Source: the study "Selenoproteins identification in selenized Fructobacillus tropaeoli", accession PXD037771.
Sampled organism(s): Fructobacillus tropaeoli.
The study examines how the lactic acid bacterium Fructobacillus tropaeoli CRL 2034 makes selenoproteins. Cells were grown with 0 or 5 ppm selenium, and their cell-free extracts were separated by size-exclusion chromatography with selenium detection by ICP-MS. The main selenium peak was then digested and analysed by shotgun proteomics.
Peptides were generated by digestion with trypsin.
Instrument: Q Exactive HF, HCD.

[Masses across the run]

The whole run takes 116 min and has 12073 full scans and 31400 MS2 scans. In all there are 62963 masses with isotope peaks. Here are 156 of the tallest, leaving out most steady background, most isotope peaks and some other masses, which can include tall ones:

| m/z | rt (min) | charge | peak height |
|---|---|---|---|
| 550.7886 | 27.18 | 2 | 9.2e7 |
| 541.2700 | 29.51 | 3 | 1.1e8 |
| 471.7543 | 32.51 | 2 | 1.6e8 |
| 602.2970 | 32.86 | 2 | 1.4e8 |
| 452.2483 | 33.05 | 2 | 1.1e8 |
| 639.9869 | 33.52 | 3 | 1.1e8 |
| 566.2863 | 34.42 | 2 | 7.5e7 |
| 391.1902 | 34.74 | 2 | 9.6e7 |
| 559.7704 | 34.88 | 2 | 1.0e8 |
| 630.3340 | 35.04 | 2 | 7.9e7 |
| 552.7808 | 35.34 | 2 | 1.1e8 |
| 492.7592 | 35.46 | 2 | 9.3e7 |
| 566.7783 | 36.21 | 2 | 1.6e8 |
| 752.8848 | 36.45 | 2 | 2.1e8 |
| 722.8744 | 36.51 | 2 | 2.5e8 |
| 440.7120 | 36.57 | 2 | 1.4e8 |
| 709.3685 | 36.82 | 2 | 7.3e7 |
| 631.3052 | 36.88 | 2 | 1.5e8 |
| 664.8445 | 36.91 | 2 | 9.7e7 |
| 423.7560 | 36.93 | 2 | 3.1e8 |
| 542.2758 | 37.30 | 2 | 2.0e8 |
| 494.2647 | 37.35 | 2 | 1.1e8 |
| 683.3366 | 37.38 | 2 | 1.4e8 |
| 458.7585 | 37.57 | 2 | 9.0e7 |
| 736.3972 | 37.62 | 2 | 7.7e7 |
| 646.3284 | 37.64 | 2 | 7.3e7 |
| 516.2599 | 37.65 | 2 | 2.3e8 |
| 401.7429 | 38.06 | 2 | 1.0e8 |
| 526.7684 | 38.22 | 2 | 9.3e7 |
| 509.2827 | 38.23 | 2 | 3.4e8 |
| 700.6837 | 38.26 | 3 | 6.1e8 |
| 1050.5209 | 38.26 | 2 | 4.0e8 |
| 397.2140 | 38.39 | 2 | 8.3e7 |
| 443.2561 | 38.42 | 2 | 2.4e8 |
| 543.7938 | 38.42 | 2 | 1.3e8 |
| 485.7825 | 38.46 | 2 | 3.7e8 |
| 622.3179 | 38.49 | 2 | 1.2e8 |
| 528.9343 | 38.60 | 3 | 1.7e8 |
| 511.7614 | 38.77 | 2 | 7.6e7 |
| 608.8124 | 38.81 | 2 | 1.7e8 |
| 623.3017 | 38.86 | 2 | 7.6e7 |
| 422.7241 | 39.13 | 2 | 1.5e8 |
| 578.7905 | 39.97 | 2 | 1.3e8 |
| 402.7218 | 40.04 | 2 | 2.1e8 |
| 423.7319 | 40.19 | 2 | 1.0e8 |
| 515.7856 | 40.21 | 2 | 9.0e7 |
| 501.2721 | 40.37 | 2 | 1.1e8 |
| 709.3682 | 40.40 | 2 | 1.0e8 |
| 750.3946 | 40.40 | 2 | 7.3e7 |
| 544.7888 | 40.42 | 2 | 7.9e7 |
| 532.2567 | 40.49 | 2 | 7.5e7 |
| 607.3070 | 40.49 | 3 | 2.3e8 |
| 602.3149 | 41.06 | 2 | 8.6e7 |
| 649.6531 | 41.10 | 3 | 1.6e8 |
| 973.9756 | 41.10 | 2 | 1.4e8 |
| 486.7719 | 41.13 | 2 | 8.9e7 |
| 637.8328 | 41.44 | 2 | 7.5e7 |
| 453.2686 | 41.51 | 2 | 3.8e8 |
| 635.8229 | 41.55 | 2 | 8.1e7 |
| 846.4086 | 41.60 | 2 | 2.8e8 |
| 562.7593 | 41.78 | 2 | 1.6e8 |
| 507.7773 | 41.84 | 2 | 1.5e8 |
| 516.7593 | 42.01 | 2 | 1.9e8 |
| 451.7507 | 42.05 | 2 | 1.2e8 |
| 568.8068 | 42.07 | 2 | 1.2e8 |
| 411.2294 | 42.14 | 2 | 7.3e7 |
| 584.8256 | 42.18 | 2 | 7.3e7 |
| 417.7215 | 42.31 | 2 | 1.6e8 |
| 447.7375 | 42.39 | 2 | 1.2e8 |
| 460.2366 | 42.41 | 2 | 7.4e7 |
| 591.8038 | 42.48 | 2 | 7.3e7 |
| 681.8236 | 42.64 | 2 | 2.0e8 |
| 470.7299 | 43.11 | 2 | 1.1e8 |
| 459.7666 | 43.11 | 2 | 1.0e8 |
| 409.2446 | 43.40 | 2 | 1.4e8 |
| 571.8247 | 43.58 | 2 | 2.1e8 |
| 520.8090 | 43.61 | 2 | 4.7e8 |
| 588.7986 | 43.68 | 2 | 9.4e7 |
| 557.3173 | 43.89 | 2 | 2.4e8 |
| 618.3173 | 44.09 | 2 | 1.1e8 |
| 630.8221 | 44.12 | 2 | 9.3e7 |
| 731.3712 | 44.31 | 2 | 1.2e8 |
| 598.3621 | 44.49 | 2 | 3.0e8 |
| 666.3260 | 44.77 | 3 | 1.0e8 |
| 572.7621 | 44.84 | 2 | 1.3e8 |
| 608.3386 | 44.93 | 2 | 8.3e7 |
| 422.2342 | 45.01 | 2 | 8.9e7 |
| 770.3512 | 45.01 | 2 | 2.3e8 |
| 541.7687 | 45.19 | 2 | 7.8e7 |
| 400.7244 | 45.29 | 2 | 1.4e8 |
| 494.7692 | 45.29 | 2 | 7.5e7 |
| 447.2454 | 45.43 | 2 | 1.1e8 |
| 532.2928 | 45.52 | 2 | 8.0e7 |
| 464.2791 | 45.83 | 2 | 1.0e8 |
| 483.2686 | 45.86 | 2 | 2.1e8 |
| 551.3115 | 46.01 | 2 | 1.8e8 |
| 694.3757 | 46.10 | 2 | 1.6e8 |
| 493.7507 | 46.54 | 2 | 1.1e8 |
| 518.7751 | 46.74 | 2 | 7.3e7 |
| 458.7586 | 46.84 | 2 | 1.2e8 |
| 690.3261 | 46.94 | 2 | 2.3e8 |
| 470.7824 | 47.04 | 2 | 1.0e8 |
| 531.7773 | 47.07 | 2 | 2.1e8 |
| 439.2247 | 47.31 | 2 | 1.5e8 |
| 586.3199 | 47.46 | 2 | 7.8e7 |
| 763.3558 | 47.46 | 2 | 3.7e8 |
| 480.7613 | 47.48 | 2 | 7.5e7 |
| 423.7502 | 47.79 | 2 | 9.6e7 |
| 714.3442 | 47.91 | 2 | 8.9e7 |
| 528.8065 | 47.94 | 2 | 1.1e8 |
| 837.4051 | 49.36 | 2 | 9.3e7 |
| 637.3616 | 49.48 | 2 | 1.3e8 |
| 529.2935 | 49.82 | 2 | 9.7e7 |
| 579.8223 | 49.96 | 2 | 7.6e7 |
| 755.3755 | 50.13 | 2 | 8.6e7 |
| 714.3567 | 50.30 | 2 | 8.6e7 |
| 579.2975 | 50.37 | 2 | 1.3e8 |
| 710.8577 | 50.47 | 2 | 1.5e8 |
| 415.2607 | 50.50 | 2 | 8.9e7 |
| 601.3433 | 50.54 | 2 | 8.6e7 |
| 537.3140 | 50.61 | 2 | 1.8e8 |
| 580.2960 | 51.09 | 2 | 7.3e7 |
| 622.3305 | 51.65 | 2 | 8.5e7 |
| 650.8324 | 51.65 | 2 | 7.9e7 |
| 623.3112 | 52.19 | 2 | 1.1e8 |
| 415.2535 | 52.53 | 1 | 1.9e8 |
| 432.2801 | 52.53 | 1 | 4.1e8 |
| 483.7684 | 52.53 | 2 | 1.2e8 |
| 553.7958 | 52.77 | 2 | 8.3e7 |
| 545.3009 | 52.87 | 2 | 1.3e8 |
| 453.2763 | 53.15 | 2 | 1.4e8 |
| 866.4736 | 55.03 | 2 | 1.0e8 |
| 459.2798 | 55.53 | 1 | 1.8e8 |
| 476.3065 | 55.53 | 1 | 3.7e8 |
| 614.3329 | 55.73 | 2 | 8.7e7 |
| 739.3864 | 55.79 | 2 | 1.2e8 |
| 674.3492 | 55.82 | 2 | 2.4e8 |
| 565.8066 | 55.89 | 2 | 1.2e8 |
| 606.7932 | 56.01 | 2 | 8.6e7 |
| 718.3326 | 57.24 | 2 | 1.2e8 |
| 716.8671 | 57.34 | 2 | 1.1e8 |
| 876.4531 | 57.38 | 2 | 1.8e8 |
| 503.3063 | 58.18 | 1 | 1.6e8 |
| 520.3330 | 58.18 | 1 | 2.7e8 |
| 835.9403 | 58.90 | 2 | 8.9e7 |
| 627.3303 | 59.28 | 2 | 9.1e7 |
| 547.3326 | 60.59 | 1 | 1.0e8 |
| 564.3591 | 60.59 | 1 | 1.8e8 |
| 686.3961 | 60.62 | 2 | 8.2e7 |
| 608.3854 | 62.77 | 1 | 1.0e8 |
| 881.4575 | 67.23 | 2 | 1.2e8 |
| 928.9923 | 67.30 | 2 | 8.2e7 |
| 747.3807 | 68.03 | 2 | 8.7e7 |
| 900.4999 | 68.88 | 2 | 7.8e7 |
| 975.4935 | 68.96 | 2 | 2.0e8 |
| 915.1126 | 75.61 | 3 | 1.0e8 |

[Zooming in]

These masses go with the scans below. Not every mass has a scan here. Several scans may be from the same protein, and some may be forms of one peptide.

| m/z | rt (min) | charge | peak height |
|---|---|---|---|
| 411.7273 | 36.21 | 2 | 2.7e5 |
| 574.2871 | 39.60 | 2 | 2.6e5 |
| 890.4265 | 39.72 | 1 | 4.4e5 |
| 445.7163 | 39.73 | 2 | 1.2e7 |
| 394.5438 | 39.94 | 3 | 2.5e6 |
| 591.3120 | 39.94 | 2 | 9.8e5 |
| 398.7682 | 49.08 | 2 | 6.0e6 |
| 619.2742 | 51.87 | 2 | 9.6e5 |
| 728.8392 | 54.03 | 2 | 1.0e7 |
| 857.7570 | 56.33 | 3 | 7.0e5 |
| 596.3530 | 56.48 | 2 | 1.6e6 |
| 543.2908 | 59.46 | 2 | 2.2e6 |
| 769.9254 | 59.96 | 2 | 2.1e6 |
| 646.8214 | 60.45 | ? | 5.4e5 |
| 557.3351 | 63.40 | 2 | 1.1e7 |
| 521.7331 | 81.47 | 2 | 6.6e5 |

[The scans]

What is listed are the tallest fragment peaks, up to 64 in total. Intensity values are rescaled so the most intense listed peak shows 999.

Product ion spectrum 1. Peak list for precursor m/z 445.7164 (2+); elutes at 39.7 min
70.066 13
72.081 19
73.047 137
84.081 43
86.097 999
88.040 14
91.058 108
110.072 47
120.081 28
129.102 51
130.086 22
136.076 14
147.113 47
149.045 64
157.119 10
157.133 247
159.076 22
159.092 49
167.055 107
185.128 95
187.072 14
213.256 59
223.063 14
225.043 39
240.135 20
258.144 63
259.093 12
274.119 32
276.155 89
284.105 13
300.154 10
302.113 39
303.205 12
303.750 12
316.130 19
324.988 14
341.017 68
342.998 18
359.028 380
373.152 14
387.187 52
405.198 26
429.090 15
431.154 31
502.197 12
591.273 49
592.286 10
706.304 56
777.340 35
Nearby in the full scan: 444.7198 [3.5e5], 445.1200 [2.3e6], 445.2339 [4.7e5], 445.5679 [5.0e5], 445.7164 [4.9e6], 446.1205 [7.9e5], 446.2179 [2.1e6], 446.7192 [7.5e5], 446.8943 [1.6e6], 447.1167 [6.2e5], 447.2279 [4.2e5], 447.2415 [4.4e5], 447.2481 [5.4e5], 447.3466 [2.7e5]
Fragment ions: y1 +K = 147.113, y2 +E = 276.155, y3 +E = 405.198, y4 +W = 591.273, y5 +D = 706.304, y6 +A = 777.340, b2 +LA = 185.128, b3 +D = 300.154, y1-H2O = 129.102, y1-NH3 = 130.086, y2-H2O = 258.144, y3-H2O = 387.187, a2 = 157.133, int AD-CO = 159.076, int AD = 187.072, int EE = 259.093, int DW-CO = 274.119, int DW = 302.113, int WE = 316.130, int ADW = 373.152, int DWE = 431.154, int ADWE = 502.197, imm K-NH3 = 84.081, imm L/I = 86.097, imm D = 88.040, imm W = 159.092
Putative IDs:
1) LADWEEK | very high, 99%
From: Valine--tRNA ligase (valS, A0A3F3GZL7)

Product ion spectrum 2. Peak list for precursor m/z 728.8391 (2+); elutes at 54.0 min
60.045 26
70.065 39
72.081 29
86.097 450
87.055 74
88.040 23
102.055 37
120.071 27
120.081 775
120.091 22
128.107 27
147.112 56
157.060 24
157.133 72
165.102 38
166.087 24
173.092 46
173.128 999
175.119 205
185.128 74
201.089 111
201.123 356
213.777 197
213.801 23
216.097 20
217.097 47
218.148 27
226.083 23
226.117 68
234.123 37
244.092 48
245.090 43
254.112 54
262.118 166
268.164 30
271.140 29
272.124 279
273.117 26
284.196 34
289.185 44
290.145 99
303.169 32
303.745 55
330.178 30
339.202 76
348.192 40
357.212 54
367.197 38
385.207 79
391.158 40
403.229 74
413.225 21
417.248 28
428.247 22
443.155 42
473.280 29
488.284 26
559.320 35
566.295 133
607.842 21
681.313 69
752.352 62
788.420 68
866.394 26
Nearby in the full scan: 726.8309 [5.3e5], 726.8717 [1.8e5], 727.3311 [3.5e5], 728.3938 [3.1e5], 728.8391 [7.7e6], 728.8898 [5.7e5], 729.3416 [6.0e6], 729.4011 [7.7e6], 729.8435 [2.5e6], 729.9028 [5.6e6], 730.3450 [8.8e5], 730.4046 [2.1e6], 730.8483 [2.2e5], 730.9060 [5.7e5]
Fragment ions: y1 +R = 175.119, y2 +D = 290.145, y3 +I = 403.229, y4 +Y = 566.295, y5 +D = 681.313, y6 +A = 752.352, y7 +N = 866.394, b2 +SI = 201.123, b3 +F = 348.192, y2-NH3 = 273.117, b3-H2O = 330.178, a1 = 60.045, a2 = 173.128, int NE-CO = 216.097, int NE-H2O = 226.083, int FN-CO = 234.123, int NE = 244.092, int FN = 262.118, int FNE = 391.158, imm L/I = 86.097, imm N = 87.055, imm D = 88.040, imm E = 102.055, imm F = 120.081
Putative IDs:
1) SIFNENADYIDR | very high, 99%
From: Valine--tRNA ligase (valS, A0A3F3GZL7)

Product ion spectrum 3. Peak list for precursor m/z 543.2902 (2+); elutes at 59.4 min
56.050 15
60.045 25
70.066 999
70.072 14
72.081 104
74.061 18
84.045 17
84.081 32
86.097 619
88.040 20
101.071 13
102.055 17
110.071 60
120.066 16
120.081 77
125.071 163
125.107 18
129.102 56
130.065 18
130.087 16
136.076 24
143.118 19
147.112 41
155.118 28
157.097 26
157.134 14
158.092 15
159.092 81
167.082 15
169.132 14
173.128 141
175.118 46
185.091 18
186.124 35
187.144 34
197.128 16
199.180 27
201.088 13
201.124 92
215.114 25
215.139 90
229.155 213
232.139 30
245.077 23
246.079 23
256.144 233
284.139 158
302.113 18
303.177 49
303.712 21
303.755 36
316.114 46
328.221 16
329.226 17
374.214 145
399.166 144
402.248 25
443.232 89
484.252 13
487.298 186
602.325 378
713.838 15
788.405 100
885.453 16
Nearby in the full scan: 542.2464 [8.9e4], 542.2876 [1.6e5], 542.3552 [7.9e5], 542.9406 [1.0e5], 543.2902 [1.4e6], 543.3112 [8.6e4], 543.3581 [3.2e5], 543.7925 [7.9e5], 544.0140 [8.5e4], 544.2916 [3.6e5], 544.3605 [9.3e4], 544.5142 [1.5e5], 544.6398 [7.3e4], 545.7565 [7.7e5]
Fragment ions: y1 +R = 175.118, y2 +G = 232.139, y3 +A = 303.177, y4 +A = 374.214, y5 +L = 487.298, y6 +D = 602.325, y7 +W = 788.405, y8 +P = 885.453, y8^2 = 443.232, b2 +LS = 201.124, b4 +PW = 484.252, y1-NH3 = 158.092, y2-NH3 = 215.114, a2 = 173.128, int SP-CO = 157.097, int SP-H2O = 167.082, int SP = 185.091, int PW-CO = 256.144, int PW = 284.139, int WD = 302.113, int PWD = 399.166, imm S = 60.045, imm P = 70.066, imm L/I = 86.097, imm D = 88.040, imm W = 159.092
Putative IDs:
1) LSPWDLAAGR | very high, 99%
From: Inositol monophosphatase family (SuhB) (R53137_KAKDMLNK_00122, A0ABM9MM50)

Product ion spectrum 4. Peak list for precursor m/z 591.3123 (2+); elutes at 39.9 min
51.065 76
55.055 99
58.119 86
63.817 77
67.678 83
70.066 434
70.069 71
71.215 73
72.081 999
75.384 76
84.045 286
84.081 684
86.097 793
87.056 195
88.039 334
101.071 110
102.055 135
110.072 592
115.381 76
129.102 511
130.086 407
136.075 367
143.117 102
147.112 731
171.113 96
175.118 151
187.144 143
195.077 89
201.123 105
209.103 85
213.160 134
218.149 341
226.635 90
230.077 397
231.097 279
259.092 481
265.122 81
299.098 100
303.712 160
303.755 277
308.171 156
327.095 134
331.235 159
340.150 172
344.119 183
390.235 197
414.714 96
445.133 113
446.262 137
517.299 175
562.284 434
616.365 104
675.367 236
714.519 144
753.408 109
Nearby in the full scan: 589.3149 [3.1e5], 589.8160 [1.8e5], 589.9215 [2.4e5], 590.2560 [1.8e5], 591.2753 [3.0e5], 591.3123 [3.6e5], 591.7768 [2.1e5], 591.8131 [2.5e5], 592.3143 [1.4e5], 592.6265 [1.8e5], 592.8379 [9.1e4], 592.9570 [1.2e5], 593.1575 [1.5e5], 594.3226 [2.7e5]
Fragment ions: y1 +K = 147.112, y2 +A = 218.149, y3 +L = 331.235, y4 +D = 446.262, y5 +A = 517.299, y6 +V = 616.365, b2 +EE = 259.092, y1-H2O = 129.102, y1-NH3 = 130.086, y2-NH3 = 201.123, b3-H2O = 340.150, a1 = 102.055, a2 = 231.097, int VA-CO = 143.117, int VA = 171.113, int AH = 209.103, int VAH = 308.171, imm V = 72.081, imm E-H2O = 84.045, imm K-NH3 = 84.081, imm L/I = 86.097, imm D = 88.039, imm H = 110.072
Putative IDs:
1) EEVAHVADLAK | very high, 99%
From: Aspartyl/glutamyl-tRNA(Asn/Gln) amidotransferase subunit C (gatC, A0A3F3GYD7)

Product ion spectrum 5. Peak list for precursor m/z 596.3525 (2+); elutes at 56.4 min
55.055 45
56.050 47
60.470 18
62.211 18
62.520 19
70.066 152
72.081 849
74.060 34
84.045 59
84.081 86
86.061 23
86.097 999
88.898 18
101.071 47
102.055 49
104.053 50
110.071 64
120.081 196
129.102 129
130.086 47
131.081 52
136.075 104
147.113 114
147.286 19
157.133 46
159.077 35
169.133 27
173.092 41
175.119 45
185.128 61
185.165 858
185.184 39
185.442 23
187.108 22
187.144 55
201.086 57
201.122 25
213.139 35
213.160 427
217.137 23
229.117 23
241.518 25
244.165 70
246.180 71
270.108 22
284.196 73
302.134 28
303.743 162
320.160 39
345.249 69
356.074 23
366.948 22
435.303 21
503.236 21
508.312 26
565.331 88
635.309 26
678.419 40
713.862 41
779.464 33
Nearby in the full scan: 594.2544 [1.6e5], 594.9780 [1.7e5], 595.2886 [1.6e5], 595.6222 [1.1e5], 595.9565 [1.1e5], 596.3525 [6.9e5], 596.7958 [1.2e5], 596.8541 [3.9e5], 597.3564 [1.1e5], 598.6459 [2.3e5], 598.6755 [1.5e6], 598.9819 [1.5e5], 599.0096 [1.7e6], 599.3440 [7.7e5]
Fragment ions: y1 +K = 147.113, y2 +V = 246.180, y3 +V = 345.249, y4 +Y = 508.312, y5 +G = 565.331, y6 +L = 678.419, y7 +T = 779.464, b2 +VL = 213.160, b3 +A = 284.196, y1-H2O = 129.102, y1-NH3 = 130.086, a2 = 185.165, int LA-CO = 157.133, int AE-CO = 173.092, int LA = 185.128, int AE = 201.086, int AET = 302.134, int GYV = 320.160, imm V = 72.081, imm T = 74.060, imm E-H2O = 84.045, imm K-NH3 = 84.081, imm L/I = 86.097, imm E = 102.055, imm Y = 136.075
Putative IDs:
1) VLAETLGYVVK | very high, 99%
From: Inositol monophosphatase family (SuhB) (R53137_KAKDMLNK_00122, A0ABM9MM50)

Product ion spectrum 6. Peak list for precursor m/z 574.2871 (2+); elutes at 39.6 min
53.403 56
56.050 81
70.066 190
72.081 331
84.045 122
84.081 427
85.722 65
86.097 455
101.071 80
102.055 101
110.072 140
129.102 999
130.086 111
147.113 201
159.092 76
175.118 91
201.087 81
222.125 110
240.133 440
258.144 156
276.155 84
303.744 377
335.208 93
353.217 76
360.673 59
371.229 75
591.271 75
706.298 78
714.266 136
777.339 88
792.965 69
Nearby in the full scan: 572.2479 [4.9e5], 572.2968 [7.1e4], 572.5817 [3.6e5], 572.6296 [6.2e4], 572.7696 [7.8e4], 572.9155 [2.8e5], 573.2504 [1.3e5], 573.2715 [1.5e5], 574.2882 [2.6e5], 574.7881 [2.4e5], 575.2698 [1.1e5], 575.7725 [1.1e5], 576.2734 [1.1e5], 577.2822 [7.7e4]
Against scan 1, the neutral mass is about 257.14 Da heavier. The peaks in common include that scan's y1, y2, y4, y5 and y6.
Fragment ions: y1 +K = 147.113, y2 +E = 276.155, y4 +WE = 591.271, y5 +D = 706.298, y6 +A = 777.339, b2 +EK = 258.144, b3 +L = 371.229, y1-H2O = 129.102, y1-NH3 = 130.086, b2-H2O = 240.133, b3-H2O = 353.217, a1 = 102.055, imm E-H2O = 84.045, imm K-NH3 = 84.081, imm L/I = 86.097, imm W = 159.092
Putative IDs:
1) EKLADWEEK | very high, 99%
From: Valine--tRNA ligase (valS, A0A3F3GZL7)

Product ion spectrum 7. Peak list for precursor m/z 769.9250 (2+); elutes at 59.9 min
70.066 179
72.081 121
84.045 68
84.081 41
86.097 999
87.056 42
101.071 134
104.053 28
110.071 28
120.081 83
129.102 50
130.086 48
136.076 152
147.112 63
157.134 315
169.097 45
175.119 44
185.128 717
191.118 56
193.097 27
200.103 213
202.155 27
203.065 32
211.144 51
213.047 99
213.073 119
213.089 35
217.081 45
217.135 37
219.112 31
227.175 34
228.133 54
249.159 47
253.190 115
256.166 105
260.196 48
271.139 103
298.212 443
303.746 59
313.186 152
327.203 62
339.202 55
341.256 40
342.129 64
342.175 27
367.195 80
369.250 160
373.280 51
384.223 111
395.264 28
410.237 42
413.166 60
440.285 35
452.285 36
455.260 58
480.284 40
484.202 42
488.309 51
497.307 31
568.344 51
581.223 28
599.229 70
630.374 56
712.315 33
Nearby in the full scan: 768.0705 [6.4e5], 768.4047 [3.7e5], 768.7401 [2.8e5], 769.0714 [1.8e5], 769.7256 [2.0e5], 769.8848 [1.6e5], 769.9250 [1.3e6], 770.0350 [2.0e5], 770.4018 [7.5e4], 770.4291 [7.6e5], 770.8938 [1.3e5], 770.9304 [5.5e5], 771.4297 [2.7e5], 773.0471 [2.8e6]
Fragment ions: y1 +K = 147.112, y2 +I = 260.196, y3 +L = 373.280, y4 +D = 488.309, b2 +AL = 185.128, b3 +L = 298.212, b4 +A = 369.250, b5 +Q = 497.307, b6 +A = 568.344, y1-H2O = 129.102, y1-NH3 = 130.086, b5-NH3 = 480.284, a2 = 157.134, a4 = 341.256, int AP = 169.097, int AQ = 200.103, int LL = 227.175, int AQA = 271.139, int LAQ = 313.186, int PDE = 342.129, int LAQA = 384.223, int APDE = 413.166, int PDEAA = 484.202, int PDEAAD = 599.229, imm P = 70.066, imm E-H2O = 84.045, imm K-NH3 = 84.081, imm L/I = 86.097, imm Q = 101.071
Putative IDs:
1) ALLAQAPDEAADLIK | very high, 99%
From: Aspartyl/glutamyl-tRNA(Asn/Gln) amidotransferase subunit C (gatC, A0A3F3GYD7)

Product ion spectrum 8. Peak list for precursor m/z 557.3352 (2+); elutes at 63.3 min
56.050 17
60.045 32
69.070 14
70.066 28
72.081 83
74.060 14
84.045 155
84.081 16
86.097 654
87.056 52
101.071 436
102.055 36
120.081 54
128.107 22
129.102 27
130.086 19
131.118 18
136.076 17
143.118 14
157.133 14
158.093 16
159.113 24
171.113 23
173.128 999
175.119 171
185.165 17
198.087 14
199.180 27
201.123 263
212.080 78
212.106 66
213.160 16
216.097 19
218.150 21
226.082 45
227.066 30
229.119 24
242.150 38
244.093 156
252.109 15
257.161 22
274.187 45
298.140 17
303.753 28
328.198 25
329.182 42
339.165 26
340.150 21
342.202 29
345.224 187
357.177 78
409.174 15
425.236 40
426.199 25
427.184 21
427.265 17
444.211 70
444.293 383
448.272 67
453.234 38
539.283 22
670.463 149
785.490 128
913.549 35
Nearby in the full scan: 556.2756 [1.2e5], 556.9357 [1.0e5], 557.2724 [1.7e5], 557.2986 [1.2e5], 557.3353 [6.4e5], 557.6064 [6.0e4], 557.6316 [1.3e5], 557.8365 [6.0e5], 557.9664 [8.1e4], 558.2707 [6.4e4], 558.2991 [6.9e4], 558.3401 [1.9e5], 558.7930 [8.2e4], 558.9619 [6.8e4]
Fragment ions: y1 +R = 175.119, y2 +V = 274.187, y3 +A = 345.224, y4 +V = 444.293, y6 +LI = 670.463, y7 +D = 785.490, y8 +Q = 913.549, b2 +SL = 201.123, b3 +Q = 329.182, b4 +D = 444.211, y1-NH3 = 158.093, y2-NH3 = 257.161, y3-NH3 = 328.198, y4-NH3 = 427.265, y8-H2O^2 = 448.272, b4-H2O = 426.199, b4-NH3 = 427.184, b5-H2O = 539.283, a1 = 60.045, a2 = 173.128, int VA-CO = 143.118, int VA = 171.113, int IV-CO = 185.165, int IV = 213.160, int QD-CO = 216.097, int DL = 229.119, int LQ = 242.150, int QD = 244.093, int DLI = 342.202, int LQD = 357.177, imm V = 72.081, imm Q-NH3 = 84.045, imm L/I = 86.097, imm Q = 101.071
Putative IDs:
1) SLQDLIVAVR | very high, 99%
From: Valine--tRNA ligase (valS, A0A3F3GZL7)

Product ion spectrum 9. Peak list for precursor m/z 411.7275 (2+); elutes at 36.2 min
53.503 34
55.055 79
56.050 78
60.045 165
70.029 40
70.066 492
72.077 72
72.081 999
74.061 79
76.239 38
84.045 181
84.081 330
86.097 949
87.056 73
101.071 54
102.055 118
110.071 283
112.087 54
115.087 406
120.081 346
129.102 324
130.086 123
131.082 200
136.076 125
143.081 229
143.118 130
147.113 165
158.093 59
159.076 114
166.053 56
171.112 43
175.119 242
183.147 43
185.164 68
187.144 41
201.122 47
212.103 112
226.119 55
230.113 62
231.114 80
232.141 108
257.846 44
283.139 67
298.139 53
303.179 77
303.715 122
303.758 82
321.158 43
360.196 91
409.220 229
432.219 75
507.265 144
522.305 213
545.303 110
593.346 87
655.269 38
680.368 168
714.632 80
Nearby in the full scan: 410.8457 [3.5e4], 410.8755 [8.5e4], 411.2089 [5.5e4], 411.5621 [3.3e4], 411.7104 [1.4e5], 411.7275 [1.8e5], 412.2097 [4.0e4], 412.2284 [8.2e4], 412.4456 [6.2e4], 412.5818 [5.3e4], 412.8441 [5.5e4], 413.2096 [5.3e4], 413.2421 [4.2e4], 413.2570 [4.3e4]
Fragment ions: y1 +R = 175.119, y3 +AY = 409.220, y4 +L = 522.305, y5 +A = 593.346, b2 +AS = 159.076, b3 +A = 230.113, y1-NH3 = 158.093, y2-NH3 = 321.158, b3-H2O = 212.103, b4-H2O = 283.139, a2 = 131.082, imm S = 60.045, imm L/I = 86.097, imm R-NH3 = 112.087, imm Y = 136.076
Putative IDs:
1) ASAALAYR | very high, 98%
From: Inositol monophosphatase family (SuhB) (R53137_KAKDMLNK_00122, A0ABM9MM50)

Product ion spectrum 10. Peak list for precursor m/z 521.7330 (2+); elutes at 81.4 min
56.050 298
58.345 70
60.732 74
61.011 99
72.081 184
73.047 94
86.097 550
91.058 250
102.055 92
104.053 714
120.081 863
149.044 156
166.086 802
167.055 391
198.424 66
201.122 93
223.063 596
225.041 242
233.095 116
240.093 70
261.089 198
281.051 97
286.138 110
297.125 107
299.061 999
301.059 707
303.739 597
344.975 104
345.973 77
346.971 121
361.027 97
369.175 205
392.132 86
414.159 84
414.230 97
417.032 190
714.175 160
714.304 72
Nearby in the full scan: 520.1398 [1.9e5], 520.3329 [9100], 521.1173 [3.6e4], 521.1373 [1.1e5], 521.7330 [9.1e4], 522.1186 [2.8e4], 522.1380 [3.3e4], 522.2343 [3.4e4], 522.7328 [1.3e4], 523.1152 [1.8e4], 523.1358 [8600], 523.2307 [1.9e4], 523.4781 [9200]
Fragment ions: -
Putative IDs: no reliable match

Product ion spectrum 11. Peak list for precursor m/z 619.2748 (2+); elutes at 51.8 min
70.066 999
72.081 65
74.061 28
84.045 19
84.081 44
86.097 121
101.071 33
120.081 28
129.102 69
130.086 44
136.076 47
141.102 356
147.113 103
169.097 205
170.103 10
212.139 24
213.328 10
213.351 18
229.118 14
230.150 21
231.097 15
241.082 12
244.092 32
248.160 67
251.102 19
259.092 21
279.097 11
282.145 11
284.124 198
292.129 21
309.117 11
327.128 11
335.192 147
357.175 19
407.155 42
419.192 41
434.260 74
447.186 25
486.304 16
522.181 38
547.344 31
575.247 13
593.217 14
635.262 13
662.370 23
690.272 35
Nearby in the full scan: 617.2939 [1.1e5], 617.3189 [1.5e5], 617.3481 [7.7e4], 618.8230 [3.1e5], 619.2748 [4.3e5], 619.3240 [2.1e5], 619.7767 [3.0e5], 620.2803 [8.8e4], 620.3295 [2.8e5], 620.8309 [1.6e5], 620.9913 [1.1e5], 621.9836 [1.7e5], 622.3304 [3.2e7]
Fragment ions: b2 +EE = 259.092, b2-H2O = 241.082, a2 = 231.097, imm T = 74.061, imm E-H2O = 84.045, imm L/I = 86.097, imm F = 120.081
Putative IDs:
1) EEIFDTM[Oxidation]SHI | low, 60%
From: UPF0237 protein FTRO_0020780 (FTRO_0020780, A0A3F3GXM3), if the peptide is right

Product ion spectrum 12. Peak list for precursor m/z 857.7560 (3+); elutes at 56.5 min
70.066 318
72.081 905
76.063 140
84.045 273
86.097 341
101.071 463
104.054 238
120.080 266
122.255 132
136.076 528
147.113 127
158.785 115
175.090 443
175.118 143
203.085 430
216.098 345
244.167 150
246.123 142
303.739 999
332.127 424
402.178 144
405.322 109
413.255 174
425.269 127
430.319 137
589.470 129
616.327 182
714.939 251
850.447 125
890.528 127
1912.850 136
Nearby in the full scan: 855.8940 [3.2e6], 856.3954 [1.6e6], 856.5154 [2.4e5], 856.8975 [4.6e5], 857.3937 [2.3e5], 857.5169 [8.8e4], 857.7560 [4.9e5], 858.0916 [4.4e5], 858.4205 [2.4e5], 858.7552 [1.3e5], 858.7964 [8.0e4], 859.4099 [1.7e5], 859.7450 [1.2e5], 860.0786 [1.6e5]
Fragment ions: y1 +R = 175.118, y3 +HL = 425.269, b2 +MA = 203.085, b3 +E = 332.127, a2 = 175.090, int TN = 216.098, imm P = 70.066, imm V = 72.081, imm E-H2O = 84.045, imm L/I = 86.097, imm M = 104.054, imm F = 120.080
Putative IDs:
1) MAEVDTTNVEPTFSVTPNVNHLR | low, 60%
From: Aspartyl/glutamyl-tRNA(Asn/Gln) amidotransferase subunit C (gatC, A0A3F3GYD7), if the peptide is right

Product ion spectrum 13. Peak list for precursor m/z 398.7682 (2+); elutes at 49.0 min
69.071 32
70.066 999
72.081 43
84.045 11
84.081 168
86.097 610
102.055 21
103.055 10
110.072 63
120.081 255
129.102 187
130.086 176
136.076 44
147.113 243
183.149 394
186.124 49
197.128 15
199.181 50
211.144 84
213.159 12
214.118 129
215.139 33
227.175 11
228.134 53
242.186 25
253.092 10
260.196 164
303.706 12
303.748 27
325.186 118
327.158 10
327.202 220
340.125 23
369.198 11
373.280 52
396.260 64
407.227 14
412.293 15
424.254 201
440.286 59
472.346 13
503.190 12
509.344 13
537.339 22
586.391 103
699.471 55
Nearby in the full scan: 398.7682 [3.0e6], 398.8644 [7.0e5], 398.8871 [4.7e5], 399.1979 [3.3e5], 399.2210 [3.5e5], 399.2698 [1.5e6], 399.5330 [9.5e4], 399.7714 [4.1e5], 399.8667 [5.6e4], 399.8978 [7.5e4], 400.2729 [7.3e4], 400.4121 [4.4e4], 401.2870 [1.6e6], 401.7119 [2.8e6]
Fragment ions: y1 +K = 147.113, y2 +I = 260.196, y3 +I = 373.280, y4 +V = 472.346, y5 +N = 586.391, y6 +I = 699.471, b2 +PI = 211.144, b3 +N = 325.186, b4 +V = 424.254, b5 +I = 537.339, y1-H2O = 129.102, y1-NH3 = 130.086, y2-H2O = 242.186, b4-NH3 = 407.227, a2 = 183.149, a4 = 396.260, a5 = 509.344, int NV-CO = 186.124, int II-CO = 199.181, int VI = 213.159, int NV = 214.118, int II = 227.175, int IN = 228.134, int INV = 327.202, int INVI = 440.286, imm P = 70.066, imm V = 72.081, imm K-NH3 = 84.081, imm L/I = 86.097
Putative IDs:
1) PINVIIK | very high, 99%
From: Valine--tRNA ligase (valS, A0A3F3GZL7)

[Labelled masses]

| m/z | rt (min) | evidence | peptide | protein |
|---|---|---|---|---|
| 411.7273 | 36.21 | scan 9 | ASAALAYR | Inositol monophosphatase family (SuhB) (A0ABM9MM50) |
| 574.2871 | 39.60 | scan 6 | EKLADWEEK | valS |
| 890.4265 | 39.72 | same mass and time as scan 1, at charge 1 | LADWEEK | valS |
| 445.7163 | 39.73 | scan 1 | LADWEEK | valS |
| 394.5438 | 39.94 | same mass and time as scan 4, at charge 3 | EEVAHVADLAK | gatC |
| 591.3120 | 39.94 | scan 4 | EEVAHVADLAK | gatC |
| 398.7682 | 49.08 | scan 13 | PINVIIK | valS |
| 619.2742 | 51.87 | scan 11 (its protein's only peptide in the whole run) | EEIFDTM[Oxidation]SHI (uncertain) | UPF0237 protein FTRO_0020780 (A0A3F3GXM3), if the peptide is right (rests on one peptide) |
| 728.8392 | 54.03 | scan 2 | SIFNENADYIDR | valS |
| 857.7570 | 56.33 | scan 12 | MAEVDTTNVEPTFSVTPNVNHLR (uncertain) | gatC, if the peptide is right |
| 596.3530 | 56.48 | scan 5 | VLAETLGYVVK | Inositol monophosphatase family (SuhB) (A0ABM9MM50) |
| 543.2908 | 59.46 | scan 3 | LSPWDLAAGR | Inositol monophosphatase family (SuhB) (A0ABM9MM50) |
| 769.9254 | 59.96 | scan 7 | ALLAQAPDEAADLIK | gatC |
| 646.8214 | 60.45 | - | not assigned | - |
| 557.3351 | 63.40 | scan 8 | SLQDLIVAVR | valS |
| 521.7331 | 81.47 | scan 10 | not assigned | - |

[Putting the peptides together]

- Scans 1, 2, 6, 8 and 13: 5 peptides of Valine--tRNA ligase (valS, A0A3F3GZL7). These scans cover residues 740-749, 762-768, 776-787 and 870-878 of its 893 residues.
- Scans 3, 5 and 9: 3 peptides of Inositol monophosphatase family (SuhB) (R53137_KAKDMLNK_00122, A0ABM9MM50). These scans cover residues 180-187 and 211-231 of its 263 residues.
- Scans 4 and 7: 2 peptides of Aspartyl/glutamyl-tRNA(Asn/Gln) amidotransferase subunit C (gatC, A0A3F3GYD7). These scans cover residues 8-18 and 77-91 of its 102 residues. Scan 12 may belong here too.